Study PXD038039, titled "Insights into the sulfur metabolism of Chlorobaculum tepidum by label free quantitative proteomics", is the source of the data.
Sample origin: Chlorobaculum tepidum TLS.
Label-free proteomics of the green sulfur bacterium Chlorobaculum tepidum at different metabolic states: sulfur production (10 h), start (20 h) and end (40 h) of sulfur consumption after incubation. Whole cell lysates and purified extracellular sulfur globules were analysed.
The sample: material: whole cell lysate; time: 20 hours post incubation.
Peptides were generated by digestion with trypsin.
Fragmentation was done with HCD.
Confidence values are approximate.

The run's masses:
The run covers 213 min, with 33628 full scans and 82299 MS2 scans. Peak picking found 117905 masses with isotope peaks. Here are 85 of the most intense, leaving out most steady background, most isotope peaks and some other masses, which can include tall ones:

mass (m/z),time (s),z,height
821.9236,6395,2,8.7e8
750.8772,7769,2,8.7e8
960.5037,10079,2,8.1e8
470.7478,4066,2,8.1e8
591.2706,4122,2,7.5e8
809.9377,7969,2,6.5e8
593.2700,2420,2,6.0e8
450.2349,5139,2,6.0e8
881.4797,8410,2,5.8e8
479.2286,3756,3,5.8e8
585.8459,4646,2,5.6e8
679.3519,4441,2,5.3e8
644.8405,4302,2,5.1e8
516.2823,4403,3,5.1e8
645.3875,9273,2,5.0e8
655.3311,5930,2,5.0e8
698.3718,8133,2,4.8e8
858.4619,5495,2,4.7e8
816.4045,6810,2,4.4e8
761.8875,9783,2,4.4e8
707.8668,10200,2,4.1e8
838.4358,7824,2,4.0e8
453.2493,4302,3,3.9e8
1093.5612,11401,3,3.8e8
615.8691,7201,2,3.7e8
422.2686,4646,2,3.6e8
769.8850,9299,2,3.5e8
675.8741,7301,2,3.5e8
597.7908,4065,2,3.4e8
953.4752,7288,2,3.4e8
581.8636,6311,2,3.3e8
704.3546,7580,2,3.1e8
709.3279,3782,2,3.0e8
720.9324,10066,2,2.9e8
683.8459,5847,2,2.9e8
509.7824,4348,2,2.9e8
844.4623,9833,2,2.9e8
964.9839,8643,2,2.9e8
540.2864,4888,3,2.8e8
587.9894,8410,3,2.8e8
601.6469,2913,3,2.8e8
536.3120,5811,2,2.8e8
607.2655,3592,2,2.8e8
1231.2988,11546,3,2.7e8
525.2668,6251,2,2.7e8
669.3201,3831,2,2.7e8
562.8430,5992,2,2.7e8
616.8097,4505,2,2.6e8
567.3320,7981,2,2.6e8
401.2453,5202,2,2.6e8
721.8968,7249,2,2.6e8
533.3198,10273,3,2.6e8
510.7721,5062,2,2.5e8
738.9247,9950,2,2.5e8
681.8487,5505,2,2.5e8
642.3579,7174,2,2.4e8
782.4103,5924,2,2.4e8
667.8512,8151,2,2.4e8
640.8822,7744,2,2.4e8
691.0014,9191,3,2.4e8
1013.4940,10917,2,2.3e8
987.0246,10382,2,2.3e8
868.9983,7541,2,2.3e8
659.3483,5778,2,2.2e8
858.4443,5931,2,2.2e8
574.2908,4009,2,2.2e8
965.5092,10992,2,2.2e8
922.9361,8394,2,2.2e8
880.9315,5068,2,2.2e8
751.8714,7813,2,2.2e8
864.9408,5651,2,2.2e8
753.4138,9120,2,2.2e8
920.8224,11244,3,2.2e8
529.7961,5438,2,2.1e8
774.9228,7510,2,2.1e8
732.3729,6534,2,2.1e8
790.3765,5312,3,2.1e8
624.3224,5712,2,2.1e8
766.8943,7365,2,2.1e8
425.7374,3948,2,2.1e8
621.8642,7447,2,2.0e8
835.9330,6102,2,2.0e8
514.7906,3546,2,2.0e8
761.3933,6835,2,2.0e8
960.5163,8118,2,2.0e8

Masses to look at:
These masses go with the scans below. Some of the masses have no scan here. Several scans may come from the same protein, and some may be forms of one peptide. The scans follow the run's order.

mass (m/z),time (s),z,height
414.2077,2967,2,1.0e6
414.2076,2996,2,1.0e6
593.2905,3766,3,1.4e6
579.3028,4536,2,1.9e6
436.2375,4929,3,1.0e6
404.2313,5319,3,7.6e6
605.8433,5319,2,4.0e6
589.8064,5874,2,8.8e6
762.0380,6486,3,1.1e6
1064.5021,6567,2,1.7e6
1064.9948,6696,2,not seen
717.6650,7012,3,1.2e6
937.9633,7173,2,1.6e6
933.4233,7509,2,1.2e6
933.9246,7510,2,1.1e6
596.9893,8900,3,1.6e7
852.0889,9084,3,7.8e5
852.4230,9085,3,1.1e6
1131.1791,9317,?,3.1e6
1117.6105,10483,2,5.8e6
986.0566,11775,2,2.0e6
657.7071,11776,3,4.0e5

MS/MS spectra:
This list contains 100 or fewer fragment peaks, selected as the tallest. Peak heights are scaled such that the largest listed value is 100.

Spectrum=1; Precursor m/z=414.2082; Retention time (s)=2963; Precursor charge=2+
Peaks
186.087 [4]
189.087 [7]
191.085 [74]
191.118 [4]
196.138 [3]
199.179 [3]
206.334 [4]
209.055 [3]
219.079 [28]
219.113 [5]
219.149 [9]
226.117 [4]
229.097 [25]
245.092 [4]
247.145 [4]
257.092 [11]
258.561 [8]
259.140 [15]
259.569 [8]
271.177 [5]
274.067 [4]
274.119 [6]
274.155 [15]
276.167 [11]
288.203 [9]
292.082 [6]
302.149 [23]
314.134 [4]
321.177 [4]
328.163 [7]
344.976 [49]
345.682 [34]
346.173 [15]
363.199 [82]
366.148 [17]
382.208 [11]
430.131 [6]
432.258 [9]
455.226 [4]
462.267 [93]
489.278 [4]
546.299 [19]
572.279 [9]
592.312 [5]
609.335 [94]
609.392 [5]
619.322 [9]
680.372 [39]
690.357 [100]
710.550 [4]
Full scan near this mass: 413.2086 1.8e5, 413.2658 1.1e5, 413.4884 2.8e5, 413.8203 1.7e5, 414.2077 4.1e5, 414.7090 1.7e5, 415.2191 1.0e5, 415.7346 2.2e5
Interpreted peaks:
276.167  y2 +TR
363.199  y3 +S
462.267  y4 +V
609.335  y5 +F
680.372  y6 +A
219.079  b2 +M[+15.9949]A
366.148  b3 +F
259.140  y2-NH3
346.173  y3-NH3
592.312  y5-NH3
302.149  b3-CH4SO
191.085  a2
382.208  parent-CH4SO^2
189.087  ST internal
191.118  AF-CO internal
219.113  AF internal
219.149  FV-CO internal
247.145  FV internal
Leading candidate: M[+15.9949]AFVSTR (99%)

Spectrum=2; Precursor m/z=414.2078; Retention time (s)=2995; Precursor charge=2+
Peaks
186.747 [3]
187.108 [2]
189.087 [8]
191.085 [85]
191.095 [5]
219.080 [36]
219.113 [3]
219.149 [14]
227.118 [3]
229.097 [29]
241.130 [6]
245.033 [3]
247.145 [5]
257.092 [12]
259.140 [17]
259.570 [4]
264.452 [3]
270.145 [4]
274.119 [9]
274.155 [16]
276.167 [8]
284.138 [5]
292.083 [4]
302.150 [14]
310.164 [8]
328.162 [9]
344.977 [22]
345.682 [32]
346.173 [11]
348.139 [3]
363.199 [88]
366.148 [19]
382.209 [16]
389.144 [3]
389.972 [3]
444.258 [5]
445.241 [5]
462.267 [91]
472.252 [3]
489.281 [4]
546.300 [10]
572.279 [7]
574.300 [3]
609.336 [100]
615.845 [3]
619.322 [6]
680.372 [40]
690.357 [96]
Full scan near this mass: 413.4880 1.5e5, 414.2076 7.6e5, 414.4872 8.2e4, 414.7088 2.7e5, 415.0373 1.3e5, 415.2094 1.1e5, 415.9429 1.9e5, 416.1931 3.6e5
The same precursor as scan 1. Shared peaks include that scan's b2, b3, y2, y3, y4, y5 and y6.
Interpreted peaks:
276.167  y2 +TR
363.199  y3 +S
462.267  y4 +V
609.336  y5 +F
680.372  y6 +A
219.080  b2 +M[+15.9949]A
366.148  b3 +F
259.140  y2-NH3
346.173  y3-NH3
444.258  y4-H2O
445.241  y4-NH3
302.150  b3-CH4SO
348.139  b3-H2O
191.085  a2
382.209  parent-CH4SO^2
187.108  VS internal
189.087  ST internal
219.113  AF internal
219.149  FV-CO internal
247.145  FV internal
Leading candidate: M[+15.9949]AFVSTR (99%)

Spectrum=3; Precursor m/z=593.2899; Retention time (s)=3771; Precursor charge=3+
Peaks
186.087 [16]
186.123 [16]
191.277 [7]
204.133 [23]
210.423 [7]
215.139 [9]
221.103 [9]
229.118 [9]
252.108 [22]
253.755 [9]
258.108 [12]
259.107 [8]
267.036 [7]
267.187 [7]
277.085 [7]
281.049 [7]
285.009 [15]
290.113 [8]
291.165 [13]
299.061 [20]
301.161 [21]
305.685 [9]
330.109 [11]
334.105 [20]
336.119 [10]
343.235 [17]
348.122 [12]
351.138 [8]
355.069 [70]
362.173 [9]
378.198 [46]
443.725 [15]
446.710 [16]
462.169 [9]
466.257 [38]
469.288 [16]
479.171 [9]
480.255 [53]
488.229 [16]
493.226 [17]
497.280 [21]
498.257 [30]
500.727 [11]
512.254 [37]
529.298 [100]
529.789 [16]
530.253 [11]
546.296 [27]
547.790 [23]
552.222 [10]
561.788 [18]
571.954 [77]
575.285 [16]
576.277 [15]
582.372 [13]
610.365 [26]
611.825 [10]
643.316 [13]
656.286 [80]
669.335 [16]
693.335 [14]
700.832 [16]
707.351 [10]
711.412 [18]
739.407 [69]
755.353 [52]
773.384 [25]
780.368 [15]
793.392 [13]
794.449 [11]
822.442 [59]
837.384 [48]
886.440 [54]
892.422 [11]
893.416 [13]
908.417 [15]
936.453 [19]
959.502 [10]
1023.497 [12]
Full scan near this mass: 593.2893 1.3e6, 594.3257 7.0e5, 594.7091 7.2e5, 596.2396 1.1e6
Interpreted peaks:
204.133  y2 +GK
291.165  y3 +S
378.198  y4 +S
493.226  y5 +D
656.286  y6 +Y
755.353  y7 +V
892.422  y8 +H
446.710  y8^2
301.161  b3 +SGR
497.280  b5 +PV
610.365  b6 +L
305.685  b6^2
739.407  b7 +E
886.440  b8 +M[+15.9949]
443.725  b8^2
1023.497  b9 +H
512.254  b9^2
561.788  b10^2 +V
643.316  b11^2 +Y
700.832  b12^2 +D
186.123  y2-H2O
480.255  b5-NH3
822.442  b8-CH4SO
959.502  b9-CH4SO
469.288  a5
582.372  a6
711.412  a7
571.954  parent-CH4SO^3
Leading candidate: SGRPVLEM[+15.9949]HVYDSSGK (99%)

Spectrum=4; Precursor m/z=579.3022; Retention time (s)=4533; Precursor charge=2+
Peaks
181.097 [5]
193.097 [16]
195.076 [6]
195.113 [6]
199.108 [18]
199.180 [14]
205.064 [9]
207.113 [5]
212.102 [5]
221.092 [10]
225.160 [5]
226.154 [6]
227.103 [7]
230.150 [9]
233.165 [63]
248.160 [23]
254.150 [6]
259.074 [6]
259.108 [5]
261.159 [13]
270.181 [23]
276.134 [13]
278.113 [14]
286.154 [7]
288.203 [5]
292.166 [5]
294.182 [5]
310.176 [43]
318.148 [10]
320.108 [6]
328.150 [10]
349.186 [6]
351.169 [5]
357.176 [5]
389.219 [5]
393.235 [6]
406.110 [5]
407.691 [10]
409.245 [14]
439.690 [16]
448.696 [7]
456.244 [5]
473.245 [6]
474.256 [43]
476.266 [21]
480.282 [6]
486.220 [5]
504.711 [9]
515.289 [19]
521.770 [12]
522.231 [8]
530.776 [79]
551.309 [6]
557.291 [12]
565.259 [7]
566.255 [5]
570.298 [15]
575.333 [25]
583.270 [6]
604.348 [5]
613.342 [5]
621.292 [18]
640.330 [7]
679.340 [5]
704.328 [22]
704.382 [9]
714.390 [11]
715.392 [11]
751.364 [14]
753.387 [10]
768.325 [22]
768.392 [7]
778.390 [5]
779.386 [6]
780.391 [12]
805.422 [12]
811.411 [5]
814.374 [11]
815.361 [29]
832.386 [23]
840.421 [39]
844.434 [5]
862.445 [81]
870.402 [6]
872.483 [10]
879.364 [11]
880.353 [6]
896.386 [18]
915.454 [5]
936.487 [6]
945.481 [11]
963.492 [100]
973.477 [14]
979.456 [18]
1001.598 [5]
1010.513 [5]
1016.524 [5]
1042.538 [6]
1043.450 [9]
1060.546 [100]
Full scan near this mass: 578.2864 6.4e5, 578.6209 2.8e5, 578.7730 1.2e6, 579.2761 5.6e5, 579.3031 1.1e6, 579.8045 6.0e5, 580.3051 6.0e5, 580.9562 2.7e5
Interpreted peaks:
288.203  y2 +IR
476.266  y4 +GM
575.333  y5 +V
704.382  y6 +E
805.422  y7 +T
862.445  y8 +G
963.492  y9 +T
1060.546  y10 +P
530.776  y10^2
195.113  b2 +PP
583.270  b6
870.402  b9 +VGM
844.434  y8-H2O
945.481  y9-H2O
473.245  y9-H2O^2
1042.538  y10-H2O
521.770  y10-H2O^2
565.259  b6-H2O
570.298  parent-H2O^2
357.176  PTGT internal
486.220  PTGTE internal
Leading candidate: PPTGTEVGMIR (99%)
Probable co-eluting peptide: IFQM[+15.9949]M[+15.9949]PETK, charge 2, m/z 578.77; its peaks: y2 248.160, b2 261.159, b3 389.219, y4 474.256, y5 621.292, y6 768.325, y7 896.386, y8 1043.450

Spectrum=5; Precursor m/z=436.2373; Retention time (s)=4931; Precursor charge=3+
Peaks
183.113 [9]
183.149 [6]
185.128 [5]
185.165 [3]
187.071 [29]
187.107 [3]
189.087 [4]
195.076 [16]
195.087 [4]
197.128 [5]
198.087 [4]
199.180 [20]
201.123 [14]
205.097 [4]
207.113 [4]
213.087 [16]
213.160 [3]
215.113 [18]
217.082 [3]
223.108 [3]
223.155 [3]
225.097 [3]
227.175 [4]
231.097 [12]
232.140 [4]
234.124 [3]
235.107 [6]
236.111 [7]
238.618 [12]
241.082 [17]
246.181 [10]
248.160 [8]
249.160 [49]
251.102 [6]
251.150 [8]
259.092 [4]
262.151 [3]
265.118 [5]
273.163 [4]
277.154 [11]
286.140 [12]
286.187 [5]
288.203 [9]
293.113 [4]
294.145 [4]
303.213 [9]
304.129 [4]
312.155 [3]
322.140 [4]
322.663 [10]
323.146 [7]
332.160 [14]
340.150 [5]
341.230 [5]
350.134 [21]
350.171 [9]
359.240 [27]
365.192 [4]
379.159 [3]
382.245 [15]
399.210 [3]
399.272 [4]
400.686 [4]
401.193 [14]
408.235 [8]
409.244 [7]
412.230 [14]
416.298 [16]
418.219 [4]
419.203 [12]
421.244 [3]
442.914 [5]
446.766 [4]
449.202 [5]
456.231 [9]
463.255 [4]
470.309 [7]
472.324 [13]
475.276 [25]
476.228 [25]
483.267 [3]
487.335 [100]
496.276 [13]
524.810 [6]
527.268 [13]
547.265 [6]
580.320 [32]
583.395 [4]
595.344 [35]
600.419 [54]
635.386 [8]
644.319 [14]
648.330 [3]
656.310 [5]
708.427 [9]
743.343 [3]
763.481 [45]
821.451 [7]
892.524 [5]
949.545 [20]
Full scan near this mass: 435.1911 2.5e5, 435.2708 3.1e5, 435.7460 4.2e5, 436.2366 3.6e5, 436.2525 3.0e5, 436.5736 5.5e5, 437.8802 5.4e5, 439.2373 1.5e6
Interpreted peaks:
303.213  y2 +RK
416.298  y3 +I
487.335  y4 +A
600.419  y5 +I
763.481  y6 +Y
382.245  y6^2
892.524  y7 +E
446.766  y7^2
949.545  y8 +G
475.276  y8^2
524.810  y9^2 +V
259.092  b2 +EE
286.187  y2-NH3
399.272  y3-NH3
470.309  y4-NH3
583.395  y5-NH3
241.082  b2-H2O
340.150  b3-H2O
231.097  a2
286.140  EVG internal
341.230  AIR internal
350.134  GEY internal
449.202  VGEY internal
Leading candidate: EEVGEYIAIRK (99%)

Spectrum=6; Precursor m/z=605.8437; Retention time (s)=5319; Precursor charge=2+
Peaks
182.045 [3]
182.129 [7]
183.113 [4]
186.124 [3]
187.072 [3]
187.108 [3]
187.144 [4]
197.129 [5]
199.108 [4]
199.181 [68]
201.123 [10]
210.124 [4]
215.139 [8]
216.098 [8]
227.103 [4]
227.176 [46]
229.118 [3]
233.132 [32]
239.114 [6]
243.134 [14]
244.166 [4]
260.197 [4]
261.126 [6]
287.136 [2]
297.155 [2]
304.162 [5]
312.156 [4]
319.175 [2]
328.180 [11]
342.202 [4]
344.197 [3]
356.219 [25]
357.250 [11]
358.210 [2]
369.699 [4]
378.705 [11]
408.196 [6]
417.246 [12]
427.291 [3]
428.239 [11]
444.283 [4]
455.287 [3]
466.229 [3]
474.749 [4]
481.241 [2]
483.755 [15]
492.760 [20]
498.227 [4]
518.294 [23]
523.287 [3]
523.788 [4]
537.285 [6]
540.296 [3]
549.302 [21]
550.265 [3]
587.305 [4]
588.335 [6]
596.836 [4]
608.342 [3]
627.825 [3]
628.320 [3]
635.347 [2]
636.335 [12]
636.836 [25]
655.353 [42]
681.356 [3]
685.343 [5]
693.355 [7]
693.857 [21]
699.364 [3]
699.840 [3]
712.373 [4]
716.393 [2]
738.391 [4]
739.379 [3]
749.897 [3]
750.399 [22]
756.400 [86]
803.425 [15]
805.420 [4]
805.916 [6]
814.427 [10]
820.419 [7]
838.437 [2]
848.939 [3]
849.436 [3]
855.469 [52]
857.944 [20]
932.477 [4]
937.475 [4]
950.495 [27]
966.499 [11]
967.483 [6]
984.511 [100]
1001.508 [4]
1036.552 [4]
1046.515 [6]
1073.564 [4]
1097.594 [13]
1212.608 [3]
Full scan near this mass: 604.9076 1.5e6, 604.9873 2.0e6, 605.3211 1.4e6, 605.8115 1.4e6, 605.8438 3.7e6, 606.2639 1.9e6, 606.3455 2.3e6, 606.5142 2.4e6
Interpreted peaks:
304.162  y2 +ER
417.246  y3 +L
518.294  y4 +T
655.353  y5 +H
328.180  y5^2
756.400  y6 +T
378.705  y6^2
855.469  y7 +V
428.239  y7^2
984.511  y8 +E
492.760  y8^2
1097.594  y9 +L
549.302  y9^2
227.176  b2 +LL
356.219  b3 +E
455.287  b4 +V
287.136  y2-NH3
319.175  y5-H2O^2
738.391  y6-H2O
739.379  y6-NH3
369.699  y6-H2O^2
838.437  y7-NH3
966.499  y8-H2O
967.483  y8-NH3
483.755  y8-H2O^2
540.296  y9-H2O^2
199.181  a2
427.291  a4
596.836  parent-H2O^2
183.113  VT-H2O internal
187.144  TL-CO internal
197.129  TL-H2O internal
201.123  VT internal
215.139  TL internal
229.118  EV internal
239.114  TH internal
243.134  LE internal
342.202  LEV internal
481.241  HTLE internal
Leading candidate: LLEVTHTLER (99%)
Probable co-eluting peptide: M[+15.9949]IFSQGSSPLK, charge 2, m/z 605.81; its peaks: y2 260.197, b2 261.126, y3 357.250, b3 408.196, y4 444.283, y6 588.335, y7 716.393, y8 803.425, y9 950.495

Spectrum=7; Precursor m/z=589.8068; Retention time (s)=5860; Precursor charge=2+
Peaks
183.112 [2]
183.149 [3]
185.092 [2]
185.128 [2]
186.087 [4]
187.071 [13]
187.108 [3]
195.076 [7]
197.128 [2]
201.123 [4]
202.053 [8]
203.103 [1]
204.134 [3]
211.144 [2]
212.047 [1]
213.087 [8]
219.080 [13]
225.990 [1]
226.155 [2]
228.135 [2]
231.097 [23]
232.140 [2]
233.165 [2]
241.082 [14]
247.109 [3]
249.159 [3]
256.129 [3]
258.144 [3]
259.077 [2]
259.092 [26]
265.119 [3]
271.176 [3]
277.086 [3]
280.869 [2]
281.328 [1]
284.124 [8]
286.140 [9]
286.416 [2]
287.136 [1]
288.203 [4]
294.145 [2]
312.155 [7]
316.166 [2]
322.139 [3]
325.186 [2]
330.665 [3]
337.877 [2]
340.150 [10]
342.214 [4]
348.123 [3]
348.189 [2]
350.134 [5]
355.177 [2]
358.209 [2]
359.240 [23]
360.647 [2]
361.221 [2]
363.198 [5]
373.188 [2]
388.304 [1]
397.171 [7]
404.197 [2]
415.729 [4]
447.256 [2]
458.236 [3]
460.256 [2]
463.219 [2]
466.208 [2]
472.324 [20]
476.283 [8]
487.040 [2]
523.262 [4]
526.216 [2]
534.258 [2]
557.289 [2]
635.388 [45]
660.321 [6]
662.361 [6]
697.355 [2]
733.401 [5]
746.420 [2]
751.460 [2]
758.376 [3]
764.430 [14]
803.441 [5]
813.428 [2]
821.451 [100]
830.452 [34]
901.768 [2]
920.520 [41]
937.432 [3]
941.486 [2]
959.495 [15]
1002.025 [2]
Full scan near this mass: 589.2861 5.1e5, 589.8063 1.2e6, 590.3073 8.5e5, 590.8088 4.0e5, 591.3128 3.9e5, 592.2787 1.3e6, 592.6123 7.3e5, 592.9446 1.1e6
Relative to scan 5, this peptide measures about 128.09 Da lighter. Shared peaks include scan 5's b2. Shifted by that mass: that scan's y3 to 288.203 (y2 here), y4 to 359.240 (y3 here), y5 to 472.324 (y4 here), y6 to 635.388 (y5 here), y7 to 764.430 (y6 here).
Interpreted peaks:
288.203  y2 +IR
359.240  y3 +A
472.324  y4 +I
635.388  y5 +Y
764.430  y6 +E
821.451  y7 +G
920.520  y8 +V
259.092  b2 +EE
271.176  y2-NH3
342.214  y3-NH3
746.420  y6-H2O
803.441  y7-H2O
241.082  b2-H2O
340.150  b3-H2O
397.171  b4-H2O
526.216  b5-H2O
231.097  a2
185.128  IA internal
187.071  GE internal
286.140  EVG internal
348.189  YIA internal
350.134  GEY internal
463.219  GEYI internal
Leading candidate: EEVGEYIAIR (99%)

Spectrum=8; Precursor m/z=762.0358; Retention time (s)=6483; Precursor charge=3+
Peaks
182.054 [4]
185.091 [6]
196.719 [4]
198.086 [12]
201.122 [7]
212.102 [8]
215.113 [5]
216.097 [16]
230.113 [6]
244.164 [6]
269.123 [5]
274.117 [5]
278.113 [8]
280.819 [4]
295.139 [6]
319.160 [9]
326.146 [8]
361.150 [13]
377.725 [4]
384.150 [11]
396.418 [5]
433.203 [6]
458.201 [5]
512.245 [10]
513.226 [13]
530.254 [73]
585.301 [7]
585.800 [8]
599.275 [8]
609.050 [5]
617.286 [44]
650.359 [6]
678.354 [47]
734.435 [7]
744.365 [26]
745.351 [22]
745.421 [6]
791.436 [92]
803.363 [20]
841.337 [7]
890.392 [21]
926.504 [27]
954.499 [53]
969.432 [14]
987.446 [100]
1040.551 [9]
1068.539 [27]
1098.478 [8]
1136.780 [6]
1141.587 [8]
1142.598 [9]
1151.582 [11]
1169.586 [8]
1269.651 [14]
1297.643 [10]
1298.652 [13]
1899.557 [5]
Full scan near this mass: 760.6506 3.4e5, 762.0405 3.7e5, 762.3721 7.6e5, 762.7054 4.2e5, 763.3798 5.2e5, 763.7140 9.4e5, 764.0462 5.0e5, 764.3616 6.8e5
Interpreted peaks:
319.160  y3 +GDK
433.203  y4 +N
530.254  y5 +P
617.286  y6 +S
803.363  y7 +W
890.392  y8 +S
987.446  y9 +P
678.354  b6
791.436  b7 +I
954.499  b8 +Y
1068.539  b9 +N
1169.586  b10 +T
585.301  b10^2
1297.643  b11 +Q
512.245  y5-H2O
513.226  y5-NH3
599.275  y6-H2O
969.432  y9-H2O
1098.478  y10-NH3
1151.582  b10-H2O
650.359  a6
926.504  a8
1040.551  a9
1141.587  a10
1269.651  a11
185.091  PS internal
198.086  NT-H2O internal
212.102  PN internal
216.097  NT internal
230.113  TQ internal
269.123  PNG internal
274.117  SW internal
278.113  YN internal
361.150  SWS internal
384.150  PNGD internal
458.201  PSWS internal
585.800  b10^2+i
1142.598  a10+i
1298.652  b11+i
Leading candidate: RLTYSGIYNTQPSWSPNGDK (99%)

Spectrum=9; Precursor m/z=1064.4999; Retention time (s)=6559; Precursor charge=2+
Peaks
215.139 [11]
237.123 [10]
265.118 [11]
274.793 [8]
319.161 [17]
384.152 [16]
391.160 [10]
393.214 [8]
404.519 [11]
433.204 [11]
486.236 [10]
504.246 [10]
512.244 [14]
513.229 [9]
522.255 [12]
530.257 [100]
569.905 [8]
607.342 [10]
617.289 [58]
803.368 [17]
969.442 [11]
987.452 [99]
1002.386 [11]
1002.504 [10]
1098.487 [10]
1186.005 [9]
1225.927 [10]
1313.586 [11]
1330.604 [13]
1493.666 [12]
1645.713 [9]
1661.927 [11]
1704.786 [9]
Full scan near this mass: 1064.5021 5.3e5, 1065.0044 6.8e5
Compared with scan 8, the neutral mass is about 156.10 Da lighter. The peaks in common include scan 8's y3, y4, y5, y6, y7 and y9. Moved by the same mass: that scan's b6 to 522.255 (b5 here).
Interpreted peaks:
319.161  y3 +GDK
433.204  y4 +N
530.257  y5 +P
617.289  y6 +S
803.368  y7 +W
987.452  y9 +PS
1330.604  y12 +NTQ
1493.666  y13 +Y
215.139  b2 +LT
522.255  b5 +YSG
512.244  y5-H2O
513.229  y5-NH3
969.442  y9-H2O
1098.487  y10-NH3
1313.586  y12-NH3
504.246  b5-H2O
237.123  TY-CO internal
265.118  TY internal
384.152  PNGD internal
Leading candidate: LTYSGIYNTQPSWSPNGDK (99%)

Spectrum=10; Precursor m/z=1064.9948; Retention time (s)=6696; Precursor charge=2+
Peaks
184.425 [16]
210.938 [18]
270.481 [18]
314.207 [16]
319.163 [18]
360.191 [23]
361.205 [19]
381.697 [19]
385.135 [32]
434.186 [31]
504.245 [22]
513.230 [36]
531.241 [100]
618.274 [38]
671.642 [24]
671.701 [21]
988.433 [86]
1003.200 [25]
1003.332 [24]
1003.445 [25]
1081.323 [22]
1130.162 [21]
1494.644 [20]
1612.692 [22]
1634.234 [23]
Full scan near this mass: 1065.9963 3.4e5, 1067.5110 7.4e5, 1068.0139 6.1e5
Relative to scan 9, the neutral mass is about 0.99 Da heavier. Shared peaks include scan 9's y3. Moved by the same mass: that scan's y4 to 434.186, y5 to 531.241, y6 to 618.274, y9 to 988.433, y13 to 1494.644.
Interpreted peaks:
319.163  y3 +GDK
434.186  y4 +N[+0.9840]
531.241  y5 +P
618.274  y6 +S
988.433  y9 +PSW
1494.644  y13
513.230  y5-H2O
360.191  b3-H2O
504.245  b5-H2O
385.135  PN[+0.9840]GD internal
Leading candidate: LTYSGIYNTQPSWSPN[+0.9840]GDK (90%)

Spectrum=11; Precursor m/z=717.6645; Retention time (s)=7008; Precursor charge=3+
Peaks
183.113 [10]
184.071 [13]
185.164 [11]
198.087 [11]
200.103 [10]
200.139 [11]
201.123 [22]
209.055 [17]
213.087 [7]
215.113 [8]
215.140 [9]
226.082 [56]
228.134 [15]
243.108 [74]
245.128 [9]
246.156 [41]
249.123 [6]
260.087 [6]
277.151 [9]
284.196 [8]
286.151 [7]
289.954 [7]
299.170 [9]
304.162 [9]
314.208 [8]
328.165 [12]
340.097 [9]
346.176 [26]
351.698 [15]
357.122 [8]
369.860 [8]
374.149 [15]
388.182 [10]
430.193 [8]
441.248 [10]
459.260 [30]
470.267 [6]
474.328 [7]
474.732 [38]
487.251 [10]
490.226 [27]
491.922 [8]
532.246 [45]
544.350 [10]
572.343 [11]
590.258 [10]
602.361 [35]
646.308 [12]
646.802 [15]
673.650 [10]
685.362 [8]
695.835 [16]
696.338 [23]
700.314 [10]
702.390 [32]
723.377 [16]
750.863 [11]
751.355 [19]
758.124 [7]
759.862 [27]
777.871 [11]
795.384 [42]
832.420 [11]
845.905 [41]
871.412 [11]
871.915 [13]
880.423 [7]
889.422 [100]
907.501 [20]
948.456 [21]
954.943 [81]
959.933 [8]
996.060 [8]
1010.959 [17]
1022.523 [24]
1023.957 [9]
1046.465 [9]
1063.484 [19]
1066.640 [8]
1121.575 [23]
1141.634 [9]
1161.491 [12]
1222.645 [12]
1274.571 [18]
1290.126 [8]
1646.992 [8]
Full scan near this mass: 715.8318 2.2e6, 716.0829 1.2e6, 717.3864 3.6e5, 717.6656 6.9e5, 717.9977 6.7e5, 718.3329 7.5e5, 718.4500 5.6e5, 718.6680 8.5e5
Interpreted peaks:
304.162  y2 +ER
702.390  y5 +LER
351.698  y5^2
948.456  y7 +MD
474.732  y7^2
1063.484  y8 +D
532.246  y8^2
695.835  y11^2 +VLD
759.862  y12^2 +Q
795.384  y13^2 +A
845.905  y14^2 +T
889.422  y15^2 +S
954.943  y16^2 +M
243.108  b2 +NQ
374.149  b3 +M
286.151  y2-H2O
685.362  y5-NH3
1046.465  y8-NH3
1161.491  y9-NH3
1274.571  y10-NH3
750.863  y12-H2O^2
751.355  y12-NH3^2
880.423  y15-H2O^2
226.082  b2-NH3
357.122  b3-NH3
215.113  a2
200.103  AQ internal
200.139  QV-CO internal
228.134  QV internal
299.170  AQV internal
388.182  STAQ internal
696.338  y11^2+i
Leading candidate: NQMSTAQVLDDMDLERER (99%)

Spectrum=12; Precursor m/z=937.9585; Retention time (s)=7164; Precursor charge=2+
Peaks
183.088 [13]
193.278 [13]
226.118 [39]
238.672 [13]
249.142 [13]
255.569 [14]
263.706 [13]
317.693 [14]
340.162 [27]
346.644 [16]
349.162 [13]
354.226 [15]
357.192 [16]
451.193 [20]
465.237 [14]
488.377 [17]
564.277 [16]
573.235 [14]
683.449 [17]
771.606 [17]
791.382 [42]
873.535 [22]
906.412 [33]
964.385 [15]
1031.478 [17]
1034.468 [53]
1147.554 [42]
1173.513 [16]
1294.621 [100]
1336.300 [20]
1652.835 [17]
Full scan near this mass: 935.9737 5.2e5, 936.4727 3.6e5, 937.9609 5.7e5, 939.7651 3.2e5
Interpreted peaks:
791.382  y7
906.412  y8 +D
1034.468  y9 +Q
1147.554  y10 +I
1294.621  y11 +F
340.162  b4
451.193  b5-NH3
564.277  b6-NH3
226.118  PQ internal
Leading candidate: QGGPQIFIQDMNSGQVR (90%)

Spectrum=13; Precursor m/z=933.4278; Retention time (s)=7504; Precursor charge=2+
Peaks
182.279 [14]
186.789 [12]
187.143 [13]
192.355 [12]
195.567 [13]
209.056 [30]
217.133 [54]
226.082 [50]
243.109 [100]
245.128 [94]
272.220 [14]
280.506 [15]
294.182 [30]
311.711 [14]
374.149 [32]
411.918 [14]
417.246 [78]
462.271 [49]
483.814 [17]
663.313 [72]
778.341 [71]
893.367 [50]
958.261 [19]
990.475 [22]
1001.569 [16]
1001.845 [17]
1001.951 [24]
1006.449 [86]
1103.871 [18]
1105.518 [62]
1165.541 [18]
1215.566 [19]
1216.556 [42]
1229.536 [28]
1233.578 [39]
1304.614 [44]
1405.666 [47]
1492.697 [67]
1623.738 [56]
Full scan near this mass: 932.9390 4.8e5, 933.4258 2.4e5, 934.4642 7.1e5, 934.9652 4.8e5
Against scan 11, this peptide measures about 285.13 Da lighter. The peaks in common include that scan's b2 and b3. Moved by the same mass: scan 11's y7 to 663.313 (y5 here), y8 to 778.341 (y6 here).
Interpreted peaks:
417.246  y3 +LER
663.313  y5 +MD
778.341  y6 +D
893.367  y7 +D
1006.449  y8 +L
1105.518  y9 +V
1233.578  y10 +Q
1304.614  y11 +A
1405.666  y12 +T
1492.697  y13 +S
1623.738  y14 +M
243.109  b2 +NQ
374.149  b3 +M
1215.566  y10-H2O
1216.556  y10-NH3
226.082  b2-NH3
Leading candidate: NQMSTAQVLDDMDLER (90%)

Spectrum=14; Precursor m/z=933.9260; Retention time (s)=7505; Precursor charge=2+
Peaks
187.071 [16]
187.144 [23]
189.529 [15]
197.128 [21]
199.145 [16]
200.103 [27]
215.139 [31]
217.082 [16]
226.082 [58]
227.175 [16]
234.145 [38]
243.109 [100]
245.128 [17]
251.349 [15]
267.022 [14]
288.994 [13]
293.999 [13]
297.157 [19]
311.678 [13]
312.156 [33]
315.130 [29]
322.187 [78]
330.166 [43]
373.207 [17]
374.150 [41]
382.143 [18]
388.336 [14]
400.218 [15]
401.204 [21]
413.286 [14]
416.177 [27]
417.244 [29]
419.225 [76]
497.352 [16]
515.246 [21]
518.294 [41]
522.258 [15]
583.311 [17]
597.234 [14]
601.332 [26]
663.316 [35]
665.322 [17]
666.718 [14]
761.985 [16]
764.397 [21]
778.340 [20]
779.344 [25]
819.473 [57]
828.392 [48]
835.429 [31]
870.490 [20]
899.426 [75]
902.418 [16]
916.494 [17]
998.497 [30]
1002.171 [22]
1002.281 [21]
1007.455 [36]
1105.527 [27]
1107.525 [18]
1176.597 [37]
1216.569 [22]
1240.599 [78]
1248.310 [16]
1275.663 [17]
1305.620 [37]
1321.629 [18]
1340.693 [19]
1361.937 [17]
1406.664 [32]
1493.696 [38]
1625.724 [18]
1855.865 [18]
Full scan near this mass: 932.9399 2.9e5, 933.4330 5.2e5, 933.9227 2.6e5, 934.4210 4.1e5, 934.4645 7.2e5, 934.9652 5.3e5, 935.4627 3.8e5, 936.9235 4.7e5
Against scan 13, this peptide measures about 1.00 Da heavier. The peaks in common include that scan's b2, b3, y3, y5, y6 and y9. Shifted by that mass: that scan's y11 to 1305.620, y12 to 1406.664, y13 to 1493.696.
Interpreted peaks:
417.244  y3 +LER
663.316  y5 +MD
778.340  y6 +D
1105.527  y9 +VLD
1305.620  y11 +AQ[+0.9840]
1406.664  y12 +T
1493.696  y13 +S
243.109  b2 +NQ
374.150  b3 +M
400.218  y3-NH3
515.246  y4-NH3
1216.569  y10-H2O
226.082  b2-NH3
401.204  TAQ[+0.9840]V internal
Leading candidate: NQMSTAQ[+0.9840]VLDDMDLER (60%); or NQMSTAQVLDDMDLER as its M+1 isotope (20%); or something unlisted (20%)
The 1 Da shift has two readings: isotope or deamidation.

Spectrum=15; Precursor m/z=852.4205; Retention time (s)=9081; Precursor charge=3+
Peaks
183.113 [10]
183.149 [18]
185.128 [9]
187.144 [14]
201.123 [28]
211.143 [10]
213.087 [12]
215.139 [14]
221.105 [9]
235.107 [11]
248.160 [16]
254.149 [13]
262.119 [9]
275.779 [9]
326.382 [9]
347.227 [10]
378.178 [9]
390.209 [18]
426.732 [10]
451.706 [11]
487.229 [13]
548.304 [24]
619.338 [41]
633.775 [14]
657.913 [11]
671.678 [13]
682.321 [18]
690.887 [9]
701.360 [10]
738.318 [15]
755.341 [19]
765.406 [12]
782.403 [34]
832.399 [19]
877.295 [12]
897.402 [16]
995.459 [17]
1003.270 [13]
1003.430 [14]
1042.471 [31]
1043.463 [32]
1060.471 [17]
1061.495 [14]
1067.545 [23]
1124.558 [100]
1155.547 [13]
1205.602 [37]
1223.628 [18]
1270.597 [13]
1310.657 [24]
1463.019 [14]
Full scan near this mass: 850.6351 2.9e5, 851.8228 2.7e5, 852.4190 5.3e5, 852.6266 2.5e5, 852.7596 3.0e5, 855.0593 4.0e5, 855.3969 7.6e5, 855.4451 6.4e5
Interpreted peaks:
248.160  y2 +TK
347.227  y3 +V
548.304  y6 +GGS
619.338  y7 +A
782.403  y8 +Y
1067.545  y11 +GDI
1124.558  y12 +G
1223.628  y13 +V
1310.657  y14 +S
755.341  b8
1060.471  b11 +FAS
1205.602  y13-H2O
738.318  b8-NH3
1042.471  b11-H2O
1043.463  b11-NH3
1155.547  b12-H2O
183.113  SI-H2O internal
185.128  IA internal
201.123  SI internal
235.107  YA internal
262.119  NF internal
Leading candidate: NGQNGGLNFASIASVGGDIYAGGSVTK as its M+1 isotope (90%)

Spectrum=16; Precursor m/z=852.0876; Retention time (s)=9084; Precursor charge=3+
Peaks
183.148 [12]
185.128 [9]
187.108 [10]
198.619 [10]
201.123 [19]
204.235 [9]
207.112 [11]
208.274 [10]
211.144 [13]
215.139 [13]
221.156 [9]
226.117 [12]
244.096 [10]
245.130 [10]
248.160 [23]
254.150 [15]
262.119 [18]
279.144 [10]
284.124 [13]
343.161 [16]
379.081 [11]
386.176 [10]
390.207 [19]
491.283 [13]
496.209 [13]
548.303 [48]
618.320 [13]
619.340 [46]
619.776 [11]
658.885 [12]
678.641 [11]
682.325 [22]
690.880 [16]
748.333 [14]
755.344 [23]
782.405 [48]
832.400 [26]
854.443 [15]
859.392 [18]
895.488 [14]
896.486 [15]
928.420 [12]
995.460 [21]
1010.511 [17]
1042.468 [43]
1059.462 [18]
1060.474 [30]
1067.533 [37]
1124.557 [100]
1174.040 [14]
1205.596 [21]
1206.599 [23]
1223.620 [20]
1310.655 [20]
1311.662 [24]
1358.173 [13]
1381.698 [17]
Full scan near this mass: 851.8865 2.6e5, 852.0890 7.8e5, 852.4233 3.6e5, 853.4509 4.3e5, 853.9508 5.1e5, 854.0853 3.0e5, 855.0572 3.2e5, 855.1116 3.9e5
Interpreted peaks:
248.160  y2 +TK
491.283  y5 +GSV
548.303  y6 +G
619.340  y7 +A
782.405  y8 +Y
895.488  y9 +I
1010.511  y10 +D
1067.533  y11 +G
1124.557  y12 +G
1223.620  y13 +V
1310.655  y14 +S
1381.698  y15 +A
755.344  b8
1060.474  b11 +FAS
1206.599  y13-NH3
1042.468  b11-H2O
185.128  IA internal
187.108  SV internal
201.123  SI internal
262.119  NF internal
343.161  GGDI internal
896.486  y9+i
1311.662  y14+i
Leading candidate: NGQNGGLNFASIASVGGDIYAGGSVTK (99%)

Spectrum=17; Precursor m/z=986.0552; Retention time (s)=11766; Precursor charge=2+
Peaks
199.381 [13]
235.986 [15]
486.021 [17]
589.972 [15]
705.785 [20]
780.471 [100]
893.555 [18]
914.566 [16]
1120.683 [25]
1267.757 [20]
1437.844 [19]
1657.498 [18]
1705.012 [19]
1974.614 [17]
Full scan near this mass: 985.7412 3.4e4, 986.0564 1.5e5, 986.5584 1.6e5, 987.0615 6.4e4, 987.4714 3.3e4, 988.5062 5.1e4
Interpreted peaks:
780.471  y7
893.555  y8 +L
1120.683  y10 +NL
1267.757  y11 +F
1437.844  y13 +GL
Leading candidate: GLDFTGLFNLLPAPLNIR (90%)

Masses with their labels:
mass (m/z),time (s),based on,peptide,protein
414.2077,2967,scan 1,M[+15.9949]AFVSTR,CT0636
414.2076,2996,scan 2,M[+15.9949]AFVSTR,CT0636
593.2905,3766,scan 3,SGRPVLEM[+15.9949]HVYDSSGK,CT0636
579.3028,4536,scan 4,PPTGTEVGMIR,lepA
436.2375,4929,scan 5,EEVGEYIAIRK,CT0636
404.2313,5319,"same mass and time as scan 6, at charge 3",LLEVTHTLER,lepA
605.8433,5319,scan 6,LLEVTHTLER,lepA
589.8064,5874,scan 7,EEVGEYIAIR,CT0636
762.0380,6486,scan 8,RLTYSGIYNTQPSWSPNGDK,CT0636
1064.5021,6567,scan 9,LTYSGIYNTQPSWSPNGDK,CT0636
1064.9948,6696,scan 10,LTYSGIYNTQPSWSPN[+0.9840]GDK,CT0636
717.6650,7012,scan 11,NQMSTAQVLDDMDLERER,lepA
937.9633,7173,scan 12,QGGPQIFIQDMNSGQVR,CT0636
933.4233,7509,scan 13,NQMSTAQVLDDMDLER,lepA
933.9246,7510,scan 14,NQMSTAQ[+0.9840]VLDDMDLER (uncertain),"lepA, if the peptide is right"
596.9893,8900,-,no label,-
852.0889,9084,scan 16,NGQNGGLNFASIASVGGDIYAGGSVTK,CT0636
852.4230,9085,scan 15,NGQNGGLNFASIASVGGDIYAGGSVTK as its M+1 isotope,CT0636
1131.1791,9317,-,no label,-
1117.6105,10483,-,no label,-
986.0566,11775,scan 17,GLDFTGLFNLLPAPLNIR,CT0636
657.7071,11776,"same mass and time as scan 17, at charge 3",GLDFTGLFNLLPAPLNIR,CT0636

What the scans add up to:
- Scans 1, 2, 3, 5, 7, 8, 9, 10, 12, 15, 16 and 17: 9 peptides of Protein TolB homolog (CT0636, Q8KEQ0). These scans cover residues 28-38, 72-116, 118-133 and 304-347 of its 434 residues.
- Scans 4, 6, 11 and 13: 4 peptides of Elongation factor 4 (lepA, Q8KCH0). These scans cover residues 2-12 and 31-58 of its 605 residues. Scan 14 may belong here too.